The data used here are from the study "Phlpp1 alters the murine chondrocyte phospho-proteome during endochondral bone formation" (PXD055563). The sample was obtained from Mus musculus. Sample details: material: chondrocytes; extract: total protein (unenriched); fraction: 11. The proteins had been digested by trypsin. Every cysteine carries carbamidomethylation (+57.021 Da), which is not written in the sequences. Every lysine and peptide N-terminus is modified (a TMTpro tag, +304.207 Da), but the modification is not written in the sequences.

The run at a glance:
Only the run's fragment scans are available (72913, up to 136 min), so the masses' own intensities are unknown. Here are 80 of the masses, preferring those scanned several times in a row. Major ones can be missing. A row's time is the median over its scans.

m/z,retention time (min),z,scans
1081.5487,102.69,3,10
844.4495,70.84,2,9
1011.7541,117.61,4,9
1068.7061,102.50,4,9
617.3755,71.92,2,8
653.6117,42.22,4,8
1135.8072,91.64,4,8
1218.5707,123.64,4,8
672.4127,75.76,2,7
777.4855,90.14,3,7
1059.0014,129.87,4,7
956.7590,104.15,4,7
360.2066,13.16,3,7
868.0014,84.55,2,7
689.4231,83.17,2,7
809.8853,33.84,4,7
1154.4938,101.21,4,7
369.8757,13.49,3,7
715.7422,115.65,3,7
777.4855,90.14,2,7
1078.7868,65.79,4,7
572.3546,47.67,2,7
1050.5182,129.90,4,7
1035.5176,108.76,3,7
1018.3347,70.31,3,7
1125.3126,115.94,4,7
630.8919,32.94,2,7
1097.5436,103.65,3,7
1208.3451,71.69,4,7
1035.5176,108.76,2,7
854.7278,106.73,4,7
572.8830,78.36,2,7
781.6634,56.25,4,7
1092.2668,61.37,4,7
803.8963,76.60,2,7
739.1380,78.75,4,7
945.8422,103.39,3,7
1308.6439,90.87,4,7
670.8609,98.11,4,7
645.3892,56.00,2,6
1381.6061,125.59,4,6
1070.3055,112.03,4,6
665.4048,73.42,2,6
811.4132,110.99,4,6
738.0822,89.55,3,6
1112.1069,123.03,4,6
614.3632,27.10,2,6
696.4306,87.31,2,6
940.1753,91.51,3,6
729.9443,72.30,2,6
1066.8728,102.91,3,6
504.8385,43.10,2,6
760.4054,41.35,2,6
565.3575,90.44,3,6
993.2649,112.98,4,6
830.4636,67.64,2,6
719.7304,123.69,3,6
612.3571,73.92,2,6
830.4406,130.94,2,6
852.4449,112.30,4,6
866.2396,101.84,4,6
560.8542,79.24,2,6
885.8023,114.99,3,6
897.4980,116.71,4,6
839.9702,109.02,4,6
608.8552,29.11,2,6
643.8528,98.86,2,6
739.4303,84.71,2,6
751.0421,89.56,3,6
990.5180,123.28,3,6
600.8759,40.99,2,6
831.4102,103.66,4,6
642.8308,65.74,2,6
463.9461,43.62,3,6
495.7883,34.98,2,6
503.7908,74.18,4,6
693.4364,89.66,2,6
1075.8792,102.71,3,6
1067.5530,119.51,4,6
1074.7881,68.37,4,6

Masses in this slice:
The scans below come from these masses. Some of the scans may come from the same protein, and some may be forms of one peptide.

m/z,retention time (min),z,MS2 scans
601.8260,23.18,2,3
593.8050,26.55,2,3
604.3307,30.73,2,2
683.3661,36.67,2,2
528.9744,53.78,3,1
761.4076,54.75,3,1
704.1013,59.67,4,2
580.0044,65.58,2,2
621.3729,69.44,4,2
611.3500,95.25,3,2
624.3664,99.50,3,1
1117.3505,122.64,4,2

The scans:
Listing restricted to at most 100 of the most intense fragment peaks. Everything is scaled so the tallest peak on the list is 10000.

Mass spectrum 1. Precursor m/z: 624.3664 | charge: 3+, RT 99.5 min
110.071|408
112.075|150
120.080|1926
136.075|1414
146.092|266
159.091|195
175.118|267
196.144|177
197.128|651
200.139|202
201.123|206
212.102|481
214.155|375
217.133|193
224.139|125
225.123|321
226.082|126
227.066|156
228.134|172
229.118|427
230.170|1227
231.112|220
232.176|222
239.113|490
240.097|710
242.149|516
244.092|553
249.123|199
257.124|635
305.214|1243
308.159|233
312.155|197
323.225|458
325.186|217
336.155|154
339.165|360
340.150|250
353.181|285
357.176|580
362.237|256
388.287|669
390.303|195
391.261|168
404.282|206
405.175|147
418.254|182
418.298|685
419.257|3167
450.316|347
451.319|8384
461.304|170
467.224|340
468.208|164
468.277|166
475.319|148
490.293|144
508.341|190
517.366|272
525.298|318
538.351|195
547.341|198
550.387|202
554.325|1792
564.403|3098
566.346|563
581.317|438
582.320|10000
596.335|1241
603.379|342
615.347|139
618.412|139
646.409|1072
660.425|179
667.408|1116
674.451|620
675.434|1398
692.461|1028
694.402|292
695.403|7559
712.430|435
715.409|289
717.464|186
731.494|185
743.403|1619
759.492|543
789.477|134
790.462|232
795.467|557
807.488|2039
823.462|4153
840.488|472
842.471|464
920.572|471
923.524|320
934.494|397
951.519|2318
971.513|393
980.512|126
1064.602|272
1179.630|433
Explained peaks:
y1 +K 451.319
y2 +L 564.403
y3 +Q 692.461
y4 +D 807.488
y5 +L 920.572
b1 +N 419.257
b2 +Y 582.320
b3 +L 695.403
b4 +Q 823.462
b5 +Q 951.519
b6 +L 1064.602
b7 +D 1179.630
y3-H2O 674.451
y3-NH3 675.434
y4-H2O 789.477
y4-NH3 790.462
b5-NH3 934.494
a1 391.261
a2 554.325
a3 667.408
a4 795.467
a5 923.524
int LD-CO 201.123
int LQ-CO 214.155
int LD 229.118
int LQ 242.149
int DQ 244.092
int QQ 257.124
int QLD 357.176
Y immonium 136.075
cleaved tag 305.214
Hits:
1) NYLQQLDQLK (confidence 99%)

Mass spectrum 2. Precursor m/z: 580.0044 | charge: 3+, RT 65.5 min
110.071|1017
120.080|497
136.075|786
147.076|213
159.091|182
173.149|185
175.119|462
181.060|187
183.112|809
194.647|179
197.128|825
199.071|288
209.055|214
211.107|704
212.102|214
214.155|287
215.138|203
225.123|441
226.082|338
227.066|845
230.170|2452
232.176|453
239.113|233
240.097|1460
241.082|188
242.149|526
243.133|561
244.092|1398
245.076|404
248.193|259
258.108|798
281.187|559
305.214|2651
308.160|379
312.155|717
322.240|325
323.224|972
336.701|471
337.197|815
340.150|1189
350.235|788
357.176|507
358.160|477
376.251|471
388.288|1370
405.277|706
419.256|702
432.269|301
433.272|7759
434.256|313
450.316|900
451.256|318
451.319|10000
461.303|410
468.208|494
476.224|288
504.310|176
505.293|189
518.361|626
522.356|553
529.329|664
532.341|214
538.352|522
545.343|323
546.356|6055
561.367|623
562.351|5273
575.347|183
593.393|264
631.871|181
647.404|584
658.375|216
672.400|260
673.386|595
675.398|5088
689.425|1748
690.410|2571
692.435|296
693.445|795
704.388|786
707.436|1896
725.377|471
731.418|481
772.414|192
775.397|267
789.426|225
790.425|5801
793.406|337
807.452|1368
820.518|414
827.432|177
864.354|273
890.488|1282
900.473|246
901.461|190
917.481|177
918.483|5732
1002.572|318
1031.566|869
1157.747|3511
Explained peaks:
y1 +K 451.319
y3 +QQ 707.436
y4 +L 820.518
b1 +Q 433.272
b2 +L 546.356
b3 +E 675.398
b4 +D 790.425
b5 +Q 918.483
b6 +L 1031.566
y2-H2O 561.367
y2-NH3 562.351
y3-H2O 689.425
y3-NH3 690.410
b2-NH3 529.329
b3-NH3 658.375
b4-H2O 772.414
b5-H2O 900.473
b5-NH3 901.461
a1 405.277
a2 518.361
a3 647.404
a5 890.488
int QL-CO 214.155
int LE-CO 215.138
int LE-H2O 225.123
int ED-H2O 227.066
int QL 242.149
int LE 243.133
int DQ 244.092
int ED 245.076
int LED-H2O 340.150
int DQL 357.176
int LED 358.160
cleaved tag 305.214
Hits:
1) QLEDQLQQK (confidence 99%)

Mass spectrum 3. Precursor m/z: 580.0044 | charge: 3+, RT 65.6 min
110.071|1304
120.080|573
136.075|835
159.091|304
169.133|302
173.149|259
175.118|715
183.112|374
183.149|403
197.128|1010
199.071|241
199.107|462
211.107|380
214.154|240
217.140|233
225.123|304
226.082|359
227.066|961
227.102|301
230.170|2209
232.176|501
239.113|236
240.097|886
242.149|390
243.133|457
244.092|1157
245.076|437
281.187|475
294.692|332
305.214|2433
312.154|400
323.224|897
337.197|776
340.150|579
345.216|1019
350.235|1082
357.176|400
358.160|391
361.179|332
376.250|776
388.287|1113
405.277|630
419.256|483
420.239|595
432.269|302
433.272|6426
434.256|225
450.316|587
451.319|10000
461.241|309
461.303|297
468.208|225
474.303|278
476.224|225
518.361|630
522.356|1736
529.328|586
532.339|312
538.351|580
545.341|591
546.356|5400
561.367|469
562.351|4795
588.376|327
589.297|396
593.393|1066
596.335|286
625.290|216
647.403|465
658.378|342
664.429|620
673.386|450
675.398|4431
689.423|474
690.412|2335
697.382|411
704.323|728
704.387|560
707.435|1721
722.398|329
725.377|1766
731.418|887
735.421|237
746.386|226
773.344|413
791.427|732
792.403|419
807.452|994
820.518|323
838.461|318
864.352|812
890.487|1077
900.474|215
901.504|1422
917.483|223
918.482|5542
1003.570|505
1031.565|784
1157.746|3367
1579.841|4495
Same precursor as scan 2 and at about the same time. Shared peaks include that scan's b1, b2, b3, b5, b6, y1, y3 and y4.
Explained peaks:
y1 +K 451.319
y3 +QQ 707.435
y4 +L 820.518
b1 +Q 433.272
b2 +L 546.356
b3 +E 675.398
b5 +DQ 918.482
b6 +L 1031.565
y2-H2O 561.367
y2-NH3 562.351
y3-H2O 689.423
y3-NH3 690.412
b2-NH3 529.328
b5-H2O 900.474
a1 405.277
a2 518.361
a3 647.403
a5 890.487
a6 1003.570
int QL-CO 214.154
int LE-H2O 225.123
int ED-H2O 227.066
int QL 242.149
int LE 243.133
int DQ 244.092
int ED 245.076
int LED-H2O 340.150
int DQL 357.176
int LED 358.160
cleaved tag 305.214
Hits:
1) QLEDQLQQK (confidence 99%)

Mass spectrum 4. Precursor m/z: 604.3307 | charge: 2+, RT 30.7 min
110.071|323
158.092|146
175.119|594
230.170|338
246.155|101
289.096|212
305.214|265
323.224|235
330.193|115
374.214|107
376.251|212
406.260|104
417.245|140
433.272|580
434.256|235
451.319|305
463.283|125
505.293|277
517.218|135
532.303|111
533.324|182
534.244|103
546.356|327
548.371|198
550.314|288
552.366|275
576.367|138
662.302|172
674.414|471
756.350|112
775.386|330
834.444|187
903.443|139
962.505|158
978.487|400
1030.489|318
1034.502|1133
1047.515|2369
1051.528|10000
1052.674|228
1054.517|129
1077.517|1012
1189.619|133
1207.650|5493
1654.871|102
Explained peaks:
y1 +R 175.119
y2 +A 246.155
y3 +Q 374.214
y4 +C 534.244
y5 +Q 662.302
y6 +L 775.386
b1 +Q 433.272
b2 +L 546.356
b3 +Q 674.414
b4 +C 834.444
b5 +Q 962.505
y1-NH3 158.092
y4-NH3 517.218
prec 1207.650
cleaved tag 305.214
Hits:
1) QLQCQAR (confidence 90%)

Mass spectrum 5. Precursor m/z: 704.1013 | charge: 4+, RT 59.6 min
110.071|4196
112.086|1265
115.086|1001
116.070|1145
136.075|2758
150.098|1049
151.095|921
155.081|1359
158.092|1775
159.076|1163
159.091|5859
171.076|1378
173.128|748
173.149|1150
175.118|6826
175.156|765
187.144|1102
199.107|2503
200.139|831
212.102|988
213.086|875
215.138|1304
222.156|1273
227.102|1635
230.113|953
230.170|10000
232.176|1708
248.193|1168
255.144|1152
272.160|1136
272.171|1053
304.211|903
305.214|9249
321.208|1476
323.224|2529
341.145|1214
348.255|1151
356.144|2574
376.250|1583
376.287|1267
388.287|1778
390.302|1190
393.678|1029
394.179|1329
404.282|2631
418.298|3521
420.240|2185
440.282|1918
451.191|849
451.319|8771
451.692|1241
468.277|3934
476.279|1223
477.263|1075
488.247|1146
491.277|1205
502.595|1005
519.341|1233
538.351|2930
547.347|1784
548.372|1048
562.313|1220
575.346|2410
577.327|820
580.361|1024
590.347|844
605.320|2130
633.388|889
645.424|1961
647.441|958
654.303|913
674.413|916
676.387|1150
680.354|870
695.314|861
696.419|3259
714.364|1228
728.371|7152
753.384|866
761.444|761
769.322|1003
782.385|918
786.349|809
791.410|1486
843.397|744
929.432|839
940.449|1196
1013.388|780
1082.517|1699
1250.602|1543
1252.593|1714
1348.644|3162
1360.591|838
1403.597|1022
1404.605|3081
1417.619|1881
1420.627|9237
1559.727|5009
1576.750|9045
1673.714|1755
Explained peaks:
y1 +K 451.319
y2 +S 538.351
y4 +GT 696.419
b1 +L 418.298
b3 +EE 676.387
b4 +D 791.410
b10 1576.750
b10-NH3 1559.727
a1 390.302
a2 519.341
int PEE 356.144
R-NH3 immonium 112.086
W immonium 159.091
cleaved tag 305.214
Hits:
1) LEEDRENRDDPEEWGTSK (confidence 90%)

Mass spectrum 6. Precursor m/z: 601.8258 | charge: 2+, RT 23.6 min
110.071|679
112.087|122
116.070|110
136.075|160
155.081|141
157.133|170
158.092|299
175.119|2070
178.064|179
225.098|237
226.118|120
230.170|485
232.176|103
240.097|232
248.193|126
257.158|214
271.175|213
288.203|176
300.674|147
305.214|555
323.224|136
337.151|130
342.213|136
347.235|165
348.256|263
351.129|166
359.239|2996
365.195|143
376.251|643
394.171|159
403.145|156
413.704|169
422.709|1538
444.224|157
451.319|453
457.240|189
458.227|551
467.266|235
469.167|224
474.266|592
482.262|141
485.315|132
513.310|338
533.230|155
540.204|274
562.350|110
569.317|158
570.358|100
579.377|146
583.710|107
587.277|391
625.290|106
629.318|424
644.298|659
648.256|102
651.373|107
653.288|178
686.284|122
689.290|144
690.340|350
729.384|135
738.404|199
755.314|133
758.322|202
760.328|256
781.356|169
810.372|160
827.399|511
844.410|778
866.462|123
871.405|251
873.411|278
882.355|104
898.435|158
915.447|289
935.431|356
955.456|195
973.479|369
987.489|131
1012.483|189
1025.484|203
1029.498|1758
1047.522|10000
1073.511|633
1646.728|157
Explained peaks:
y1 +R 175.119
y2 +I 288.203
y3 +A 359.239
y4 +D 474.266
y6 +SE 690.340
y7 +H 827.399
b1 +A 376.251
b2 +H 513.310
b4 +SE 729.384
b4^2 365.195
b5 +D 844.410
b5^2 422.709
b6 +A 915.447
b6^2 458.227
y1-NH3 158.092
y2-NH3 271.175
y3-NH3 342.213
y4-NH3 457.240
y7-NH3 810.372
b5-H2O^2 413.704
a1 348.256
a2 485.315
int SEDA 403.145
int HSED 469.167
H immonium 110.071
R-NH3 immonium 112.087
cleaved tag 305.214
Hits:
1) AHSEDAIR (confidence 99%)

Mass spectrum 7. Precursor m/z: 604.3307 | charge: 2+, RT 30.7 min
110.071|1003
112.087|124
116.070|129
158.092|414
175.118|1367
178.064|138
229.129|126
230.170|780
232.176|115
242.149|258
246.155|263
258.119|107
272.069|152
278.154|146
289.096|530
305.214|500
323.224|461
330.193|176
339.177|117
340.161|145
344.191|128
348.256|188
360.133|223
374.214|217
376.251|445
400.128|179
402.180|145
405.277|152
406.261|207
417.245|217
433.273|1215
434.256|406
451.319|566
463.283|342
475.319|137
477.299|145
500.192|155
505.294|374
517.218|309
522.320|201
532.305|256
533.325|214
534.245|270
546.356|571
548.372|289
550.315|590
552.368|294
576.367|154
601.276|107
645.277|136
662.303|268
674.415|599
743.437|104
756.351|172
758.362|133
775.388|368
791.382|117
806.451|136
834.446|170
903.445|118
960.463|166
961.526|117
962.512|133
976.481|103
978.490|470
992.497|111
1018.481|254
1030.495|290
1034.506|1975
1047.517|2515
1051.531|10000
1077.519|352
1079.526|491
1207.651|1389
Same precursor as scan 4 and at about the same time. Shared peaks include that scan's b4, b5, y1, y2, y3, y4, y5 and y6.
Explained peaks:
y1 +R 175.118
y2 +A 246.155
y3 +Q 374.214
y4 +C 534.245
y5 +Q 662.303
y6 +L 775.388
b1 +Q 433.273
b2 +L 546.356
b3 +Q 674.415
b4 +C 834.446
b5 +Q 962.512
y1-NH3 158.092
y2-NH3 229.129
y4-NH3 517.218
y5-NH3 645.277
y6-NH3 758.362
a1 405.277
a4 806.451
prec 1207.651
R-NH3 immonium 112.087
cleaved tag 305.214
Hits:
1) QLQCQAR (confidence 99%)

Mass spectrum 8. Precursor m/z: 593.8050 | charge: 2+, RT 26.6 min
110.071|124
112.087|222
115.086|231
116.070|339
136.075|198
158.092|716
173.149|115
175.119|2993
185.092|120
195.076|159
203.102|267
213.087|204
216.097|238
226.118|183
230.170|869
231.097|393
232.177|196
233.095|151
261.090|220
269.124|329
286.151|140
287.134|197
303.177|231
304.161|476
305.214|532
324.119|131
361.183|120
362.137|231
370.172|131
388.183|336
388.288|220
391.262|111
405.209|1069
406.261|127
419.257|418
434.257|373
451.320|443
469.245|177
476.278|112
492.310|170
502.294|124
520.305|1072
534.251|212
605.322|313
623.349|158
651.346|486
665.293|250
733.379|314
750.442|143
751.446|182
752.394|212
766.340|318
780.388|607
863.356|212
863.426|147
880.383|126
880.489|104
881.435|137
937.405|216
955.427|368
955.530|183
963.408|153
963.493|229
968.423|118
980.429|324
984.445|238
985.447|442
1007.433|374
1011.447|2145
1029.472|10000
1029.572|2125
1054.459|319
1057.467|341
Explained peaks:
y1 +R 175.119
y2 +E 304.161
y3 +T 405.209
y4 +E 534.251
y5 +M 665.293
y6 +T 766.340
b1 +N 419.257
b2 +T 520.305
b3 +M 651.346
b4 +E 780.388
b5 +T 881.435
y1-NH3 158.092
y2-H2O 286.151
y2-NH3 287.134
y3-NH3 388.183
b2-H2O 502.294
b5-H2O 863.426
a1 391.262
a2 492.310
a3 623.349
a4 752.394
int TME 362.137
R-NH3 immonium 112.087
cleaved tag 305.214
Hits:
1) NTMETER at M+2 (confidence 90%)

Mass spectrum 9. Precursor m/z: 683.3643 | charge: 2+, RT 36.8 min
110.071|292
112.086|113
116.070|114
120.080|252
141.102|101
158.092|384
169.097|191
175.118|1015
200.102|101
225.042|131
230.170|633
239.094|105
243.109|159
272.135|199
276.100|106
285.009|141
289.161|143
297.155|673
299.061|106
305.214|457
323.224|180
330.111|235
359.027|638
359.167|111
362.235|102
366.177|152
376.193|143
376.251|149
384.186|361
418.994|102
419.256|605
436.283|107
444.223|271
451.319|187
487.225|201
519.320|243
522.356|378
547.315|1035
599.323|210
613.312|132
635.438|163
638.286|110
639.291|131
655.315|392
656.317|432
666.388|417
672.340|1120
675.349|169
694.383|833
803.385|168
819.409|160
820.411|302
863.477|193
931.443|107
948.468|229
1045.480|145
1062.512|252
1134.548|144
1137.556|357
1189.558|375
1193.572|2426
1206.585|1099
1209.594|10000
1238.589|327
Explained peaks:
y1 +R 175.118
y2 +N 289.161
y3 +S 376.193
y6 +PAQ 672.340
y7 +F 819.409
b1 +N 419.256
b2 +Q 547.315
b3 +F 694.383
y1-NH3 158.092
y2-NH3 272.135
y3-NH3 359.167
y4-NH3 487.225
y6-NH3 655.315
a2 519.320
a3 666.388
int PAQ 297.155
int PAQS 384.186
int QFPA 444.223
R-NH3 immonium 112.086
F immonium 120.080
cleaved tag 305.214
Hits:
1) NQFPAQSNR (confidence 99%)

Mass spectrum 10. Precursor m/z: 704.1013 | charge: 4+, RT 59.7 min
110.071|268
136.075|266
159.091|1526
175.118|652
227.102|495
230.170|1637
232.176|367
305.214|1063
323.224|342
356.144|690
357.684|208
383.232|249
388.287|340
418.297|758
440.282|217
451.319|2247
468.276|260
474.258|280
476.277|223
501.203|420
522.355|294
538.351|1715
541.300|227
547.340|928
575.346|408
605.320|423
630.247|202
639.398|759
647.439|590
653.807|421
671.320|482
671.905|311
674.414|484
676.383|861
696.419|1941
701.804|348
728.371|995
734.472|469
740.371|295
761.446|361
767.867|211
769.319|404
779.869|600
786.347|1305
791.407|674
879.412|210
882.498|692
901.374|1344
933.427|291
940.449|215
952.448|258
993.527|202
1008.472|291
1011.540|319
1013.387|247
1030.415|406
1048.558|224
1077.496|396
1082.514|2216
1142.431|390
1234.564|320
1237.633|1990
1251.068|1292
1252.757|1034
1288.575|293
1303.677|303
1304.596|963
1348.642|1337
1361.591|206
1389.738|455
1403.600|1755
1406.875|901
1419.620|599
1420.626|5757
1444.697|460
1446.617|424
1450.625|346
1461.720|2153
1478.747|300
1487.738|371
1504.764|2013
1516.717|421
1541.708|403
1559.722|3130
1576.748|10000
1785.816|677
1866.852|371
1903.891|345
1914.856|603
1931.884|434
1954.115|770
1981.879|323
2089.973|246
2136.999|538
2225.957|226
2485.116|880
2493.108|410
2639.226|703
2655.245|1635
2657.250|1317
Same precursor as scan 5 and at about the same time. Recurring here: scan 5's b1, b3, b4, b10, y1, y2 and y4.
Explained peaks:
y1 +K 451.319
y2 +S 538.351
y3 +T 639.398
y4 +G 696.419
y5 +W 882.498
y6 +E 1011.540
y8 +PE 1237.633
b1 +L 418.297
b2 +E 547.340
b3 +E 676.383
b4 +D 791.407
b5^2 +R 474.258
b9 1461.720
b10 +D 1576.748
b13 +PEE 1931.884
y6-H2O 993.527
b9-NH3 1444.697
b10-NH3 1559.722
b10-H2O^2 779.869
b12-NH3 1785.816
b13-NH3 1914.856
a13 1903.891
int PE 227.102
int PEE 356.144
int NRDD 501.203
W immonium 159.091
cleaved tag 305.214
Hits:
1) LEEDRENRDDPEEWGTSK (confidence 99%)

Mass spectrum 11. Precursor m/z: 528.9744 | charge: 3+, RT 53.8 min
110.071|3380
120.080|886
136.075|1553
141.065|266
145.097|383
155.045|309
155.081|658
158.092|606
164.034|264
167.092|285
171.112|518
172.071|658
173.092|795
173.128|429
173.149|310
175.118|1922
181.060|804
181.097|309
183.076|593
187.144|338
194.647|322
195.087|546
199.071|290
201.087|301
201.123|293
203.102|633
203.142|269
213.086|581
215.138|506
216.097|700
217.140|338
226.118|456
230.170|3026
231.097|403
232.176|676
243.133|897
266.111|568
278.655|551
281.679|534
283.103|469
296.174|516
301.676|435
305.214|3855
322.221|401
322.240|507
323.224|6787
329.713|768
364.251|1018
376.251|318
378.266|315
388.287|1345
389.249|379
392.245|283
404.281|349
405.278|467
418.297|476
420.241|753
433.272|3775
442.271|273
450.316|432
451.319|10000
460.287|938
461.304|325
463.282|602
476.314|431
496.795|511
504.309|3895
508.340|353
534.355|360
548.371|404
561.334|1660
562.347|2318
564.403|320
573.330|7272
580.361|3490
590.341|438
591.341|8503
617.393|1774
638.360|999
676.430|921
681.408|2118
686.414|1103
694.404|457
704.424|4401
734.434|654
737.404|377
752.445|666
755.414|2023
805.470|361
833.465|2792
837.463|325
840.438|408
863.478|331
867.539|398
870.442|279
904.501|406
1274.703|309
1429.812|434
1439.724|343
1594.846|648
Explained peaks:
y1 +K 451.319
y2 +E 580.361
y3 +T 681.408
y4 +A 752.445
b1 +Q 433.272
b2 +A 504.309
b3 +S 591.341
b4 +L 704.424
b5 +E 833.465
b6 +A 904.501
y2-H2O 562.347
y2-H2O^2 281.679
y4-H2O 734.434
y5-H2O 863.478
b3-H2O 573.330
b4-H2O 686.414
a1 405.278
a2 476.314
a4 676.430
a5 805.470
int AT-CO 145.097
int AT-H2O 155.081
int AT 173.092
int SL-CO 173.128
int EA-H2O 183.076
int EA 201.087
int SL 201.123
int TE-CO 203.102
int TE-H2O 213.086
int LE-CO 215.138
int TE 231.097
int LE 243.133
cleaved tag 305.214
Hits:
1) QASLEATEK (confidence 99%)

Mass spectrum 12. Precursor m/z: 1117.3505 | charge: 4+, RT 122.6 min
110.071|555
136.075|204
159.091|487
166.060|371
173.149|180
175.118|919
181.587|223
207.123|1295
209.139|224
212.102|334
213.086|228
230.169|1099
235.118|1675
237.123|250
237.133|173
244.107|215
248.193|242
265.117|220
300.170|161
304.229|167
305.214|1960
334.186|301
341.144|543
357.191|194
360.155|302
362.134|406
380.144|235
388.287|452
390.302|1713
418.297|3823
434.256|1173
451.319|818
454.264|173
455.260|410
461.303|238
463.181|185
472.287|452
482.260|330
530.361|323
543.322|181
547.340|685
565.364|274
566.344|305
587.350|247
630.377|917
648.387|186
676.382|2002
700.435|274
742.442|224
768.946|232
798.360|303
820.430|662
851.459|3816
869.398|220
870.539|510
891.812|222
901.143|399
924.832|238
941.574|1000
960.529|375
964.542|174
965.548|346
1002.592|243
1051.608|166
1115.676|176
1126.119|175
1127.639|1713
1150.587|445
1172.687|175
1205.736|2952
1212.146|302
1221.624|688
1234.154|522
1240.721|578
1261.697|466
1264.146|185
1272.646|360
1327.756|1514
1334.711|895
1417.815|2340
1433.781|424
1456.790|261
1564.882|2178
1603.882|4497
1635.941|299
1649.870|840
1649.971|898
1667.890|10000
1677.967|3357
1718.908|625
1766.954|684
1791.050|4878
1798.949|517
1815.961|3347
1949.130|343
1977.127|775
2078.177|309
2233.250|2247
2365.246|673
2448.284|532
Explained peaks:
y1 +R 175.118
y5 587.350
y6 +L 700.435
y8 +AV 870.539
y9 +A 941.574
y11 +GE 1127.639
y12 +L 1240.721
y13 +S 1327.756
y14 +E 1456.790
y16 +PN 1667.890
y17 +V 1766.954
b1 +E 434.256
b2 +I 547.340
b3 +E 676.382
b5 +PK 1205.736
b7 +PD 1417.815
b8 +F 1564.882
b9 +I 1677.967
b10 +L 1791.050
b11 +W 1977.127
b12 +T 2078.177
b15 +GDD 2365.246
y16-H2O 1649.870
b16-H2O 2448.284
a3 648.387
a9 1649.971
a11 1949.130
int PH-CO 207.123
int HV-CO 209.139
int PN 212.102
int PD 213.086
int PH 235.118
int HV 237.133
int LW 300.170
int PHV 334.186
int PNE 341.144
int PDF 360.155
int PK 530.361
int PKPD 742.442
int PKPDFI 1002.592
H immonium 110.071
W immonium 159.091
cleaved tag 305.214
Hits:
1) EIEPKPDFILWTGDDTPHVPNESLGEAAVLAIVER (confidence 99%)

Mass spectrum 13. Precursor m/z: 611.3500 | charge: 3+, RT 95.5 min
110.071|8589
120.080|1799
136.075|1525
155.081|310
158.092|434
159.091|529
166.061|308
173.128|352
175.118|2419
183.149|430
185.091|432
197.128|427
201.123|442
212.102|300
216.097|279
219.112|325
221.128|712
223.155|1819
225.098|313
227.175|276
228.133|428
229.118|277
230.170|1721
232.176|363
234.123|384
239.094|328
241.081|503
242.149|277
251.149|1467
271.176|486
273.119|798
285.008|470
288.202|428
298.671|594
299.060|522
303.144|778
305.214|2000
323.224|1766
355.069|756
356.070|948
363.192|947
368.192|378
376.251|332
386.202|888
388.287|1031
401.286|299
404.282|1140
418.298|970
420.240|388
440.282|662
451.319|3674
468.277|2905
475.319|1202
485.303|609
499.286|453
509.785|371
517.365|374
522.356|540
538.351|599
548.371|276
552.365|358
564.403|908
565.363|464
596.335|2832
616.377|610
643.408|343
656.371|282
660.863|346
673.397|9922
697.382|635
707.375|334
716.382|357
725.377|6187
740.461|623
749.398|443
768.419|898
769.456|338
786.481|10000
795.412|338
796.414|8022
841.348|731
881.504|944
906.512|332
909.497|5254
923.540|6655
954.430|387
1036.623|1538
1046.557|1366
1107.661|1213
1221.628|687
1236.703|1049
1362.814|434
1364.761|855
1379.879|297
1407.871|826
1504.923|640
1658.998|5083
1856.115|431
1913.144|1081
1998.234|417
Explained peaks:
y1 +R 175.118
y2 +L 288.202
y3 +L 401.286
y5 +SQ 616.377
y6 +G 673.397
y7 +L 786.481
y8 +H 923.540
y9 +L 1036.623
y10 +A 1107.661
y11 +E 1236.703
y12 +Q 1364.761
b1 +Y 468.277
b2 +Q 596.335
b3 +E 725.377
b4 +A 796.414
b5 +L 909.497
b6 +H 1046.557
b10^2 716.382
y1-NH3 158.092
y2-NH3 271.176
y6-NH3 656.371
y7-NH3 769.456
y8-NH3 906.512
a1 440.282
a3 697.382
a4 768.419
a5 881.504
int SQ 216.097
int LH-CO 223.155
int LL 227.175
int QL 242.149
int LH 251.149
int GSQ 273.119
int LGSQ 386.202
H immonium 110.071
Y immonium 136.075
cleaved tag 305.214
Hits:
1) YQEALHLGSQLLR (confidence 99%)

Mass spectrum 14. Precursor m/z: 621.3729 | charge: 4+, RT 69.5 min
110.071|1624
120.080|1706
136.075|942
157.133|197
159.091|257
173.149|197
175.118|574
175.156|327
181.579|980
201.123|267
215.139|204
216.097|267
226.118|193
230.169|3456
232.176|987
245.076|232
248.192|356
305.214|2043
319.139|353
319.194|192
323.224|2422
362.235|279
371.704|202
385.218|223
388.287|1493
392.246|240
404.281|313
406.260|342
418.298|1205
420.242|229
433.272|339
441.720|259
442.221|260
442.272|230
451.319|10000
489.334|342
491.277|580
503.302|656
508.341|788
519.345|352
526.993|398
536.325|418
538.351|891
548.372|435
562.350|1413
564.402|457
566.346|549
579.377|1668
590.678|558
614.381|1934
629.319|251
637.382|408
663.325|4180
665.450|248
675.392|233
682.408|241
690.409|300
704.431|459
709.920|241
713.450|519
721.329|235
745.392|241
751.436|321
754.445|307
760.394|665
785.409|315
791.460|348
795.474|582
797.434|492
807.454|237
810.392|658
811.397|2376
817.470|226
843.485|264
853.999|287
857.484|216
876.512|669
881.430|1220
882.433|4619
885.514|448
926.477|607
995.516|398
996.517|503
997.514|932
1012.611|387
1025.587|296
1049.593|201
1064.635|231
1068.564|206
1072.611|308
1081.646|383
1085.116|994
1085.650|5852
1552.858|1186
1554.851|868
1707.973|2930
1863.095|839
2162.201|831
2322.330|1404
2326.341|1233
Explained peaks: none
Hits: no reliable match

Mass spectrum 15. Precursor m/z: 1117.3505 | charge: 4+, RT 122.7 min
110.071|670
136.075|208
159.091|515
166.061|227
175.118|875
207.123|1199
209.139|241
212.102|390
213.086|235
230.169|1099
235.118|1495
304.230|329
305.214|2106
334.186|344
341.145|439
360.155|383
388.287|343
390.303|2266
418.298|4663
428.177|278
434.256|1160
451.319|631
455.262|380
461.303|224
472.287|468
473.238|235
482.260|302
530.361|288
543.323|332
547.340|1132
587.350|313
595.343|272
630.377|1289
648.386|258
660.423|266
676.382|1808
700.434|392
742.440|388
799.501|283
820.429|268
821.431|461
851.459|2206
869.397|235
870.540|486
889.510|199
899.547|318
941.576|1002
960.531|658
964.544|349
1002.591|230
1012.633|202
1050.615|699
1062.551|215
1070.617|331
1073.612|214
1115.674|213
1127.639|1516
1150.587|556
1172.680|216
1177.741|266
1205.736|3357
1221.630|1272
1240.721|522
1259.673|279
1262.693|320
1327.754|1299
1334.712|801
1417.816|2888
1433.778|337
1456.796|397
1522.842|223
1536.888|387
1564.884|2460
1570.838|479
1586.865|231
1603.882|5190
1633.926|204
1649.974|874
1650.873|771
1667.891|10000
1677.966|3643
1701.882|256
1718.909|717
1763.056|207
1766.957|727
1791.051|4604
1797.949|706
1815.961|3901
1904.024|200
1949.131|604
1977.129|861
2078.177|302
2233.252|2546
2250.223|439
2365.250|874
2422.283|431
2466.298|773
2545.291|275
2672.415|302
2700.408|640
The same precursor as scan 12 and at about the same time. Shared peaks include that scan's y8, y9, y11, y12, y13, y14, y16 and y17.
Explained peaks:
y1 +R 175.118
y5 587.350
y6 +L 700.434
y7 +V 799.501
y8 +A 870.540
y9 +A 941.576
y10 +E 1070.617
y11 +G 1127.639
y12 +L 1240.721
y13 +S 1327.754
y14 +E 1456.796
y15 +N 1570.838
y16 +P 1667.891
y17 +V 1766.957
y18 +H 1904.024
b1 +E 434.256
b2 +I 547.340
b3 +E 676.382
b5 +PK 1205.736
b7 +PD 1417.816
b8 +F 1564.884
b9 +I 1677.966
b10 +L 1791.051
b11 +W 1977.129
b12 +T 2078.177
b14 +GD 2250.223
b15 +D 2365.250
b16 +T 2466.298
b18 +PH 2700.408
y16-NH3 1650.873
a3 648.386
a5 1177.741
a8 1536.888
a9 1649.974
a10 1763.056
a11 1949.131
a18 2672.415
int PH-CO 207.123
int PN 212.102
int PD 213.086
int PH 235.118
int PHV 334.186
int PNE 341.145
int PDF 360.155
int PNES 428.177
int PDFI 473.238
int PK 530.361
int PKPD 742.440
int PKPDF 889.510
int PKPDFI 1002.591
H immonium 110.071
W immonium 159.091
cleaved tag 305.214
Hits:
1) EIEPKPDFILWTGDDTPHVPNESLGEAAVLAIVER (confidence 99%)

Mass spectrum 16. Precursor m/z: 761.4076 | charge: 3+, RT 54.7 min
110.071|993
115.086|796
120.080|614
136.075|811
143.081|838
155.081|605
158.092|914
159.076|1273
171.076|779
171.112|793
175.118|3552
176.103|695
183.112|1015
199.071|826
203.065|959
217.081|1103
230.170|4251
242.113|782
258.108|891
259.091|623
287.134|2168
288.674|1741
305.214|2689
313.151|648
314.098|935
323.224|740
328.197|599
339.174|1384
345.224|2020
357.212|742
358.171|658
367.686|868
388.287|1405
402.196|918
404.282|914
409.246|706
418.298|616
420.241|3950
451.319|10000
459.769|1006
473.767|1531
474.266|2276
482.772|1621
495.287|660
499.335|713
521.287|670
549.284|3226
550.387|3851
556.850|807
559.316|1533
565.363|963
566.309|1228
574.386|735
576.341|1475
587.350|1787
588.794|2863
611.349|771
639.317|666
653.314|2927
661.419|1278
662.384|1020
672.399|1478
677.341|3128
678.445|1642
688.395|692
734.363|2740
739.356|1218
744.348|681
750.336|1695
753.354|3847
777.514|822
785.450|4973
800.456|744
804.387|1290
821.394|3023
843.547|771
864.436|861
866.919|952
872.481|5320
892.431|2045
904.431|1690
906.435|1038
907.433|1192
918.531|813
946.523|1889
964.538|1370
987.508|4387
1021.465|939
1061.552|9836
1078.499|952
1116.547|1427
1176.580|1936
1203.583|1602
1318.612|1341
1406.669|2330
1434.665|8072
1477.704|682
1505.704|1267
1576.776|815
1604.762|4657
Explained peaks:
y1 +K 451.319
y2 +V 550.387
y3 +Q 678.445
y4 +V 777.514
b2 +RD 576.341
b2^2 288.674
b4^2 +IQ 409.246
b5 +E 946.523
b5^2 473.767
b6 +N(deam) 1061.552
b7 +D 1176.580
b7^2 588.794
b8^2 +E 653.314
b9 +E 1434.665
b10 +A 1505.704
b10^2 753.354
b11 +V 1604.762
b12^2 +Q 866.919
y11-NH3 1576.776
b2-NH3 559.316
b3-NH3 672.399
b4-NH3 800.456
b10-H2O^2 744.348
a5 918.531
a9 1406.669
a10 1477.704
cleaved tag 305.214
Hits:
1) RDIQEN(deam)DEEAVQVK (confidence 98%)

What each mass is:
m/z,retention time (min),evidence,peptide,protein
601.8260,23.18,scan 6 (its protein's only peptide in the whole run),AHSEDAIR,Dtymk (rests on one peptide)
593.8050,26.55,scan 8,NTMETER at M+2,Golgb1
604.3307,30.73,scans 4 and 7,QLQCQAR,Golgb1
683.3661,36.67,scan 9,NQFPAQSNR,Smpdl3b
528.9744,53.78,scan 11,QASLEATEK,Golgb1
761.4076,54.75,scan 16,RDIQEN(deam)DEEAVQVK,Psmd11
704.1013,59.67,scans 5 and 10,LEEDRENRDDPEEWGTSK,Golgb1
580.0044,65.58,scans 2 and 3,QLEDQLQQK,Golgb1
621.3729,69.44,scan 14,unlabelled,-
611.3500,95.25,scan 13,YQEALHLGSQLLR,Psmd11
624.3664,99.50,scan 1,NYLQQLDQLK,Golgb1
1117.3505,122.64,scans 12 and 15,EIEPKPDFILWTGDDTPHVPNESLGEAAVLAIVER,Smpdl3b

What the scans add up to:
- Scans 1, 2, 3, 4, 5, 7, 8, 10 and 11: 6 peptides of Golgb1 protein (Golgb1, B2RWW2). These scans cover residues 316-322, 430-438, 1031-1048, 1229-1235, 1758-1766 and 1825-1834 of its 3238 residues.
- Scans 9, 12 and 15: 2 peptides of Acid sphingomyelinase-like phosphodiesterase 3b (Smpdl3b, P58242). These scans cover residues 80-114 and 141-149 of its 456 residues.
- Scans 13 and 16: 2 peptides of 26S proteasome non-ATPase regulatory subunit 11 (Psmd11, Q8BG32). These scans cover residues 33-46 and 143-155 of its 422 residues.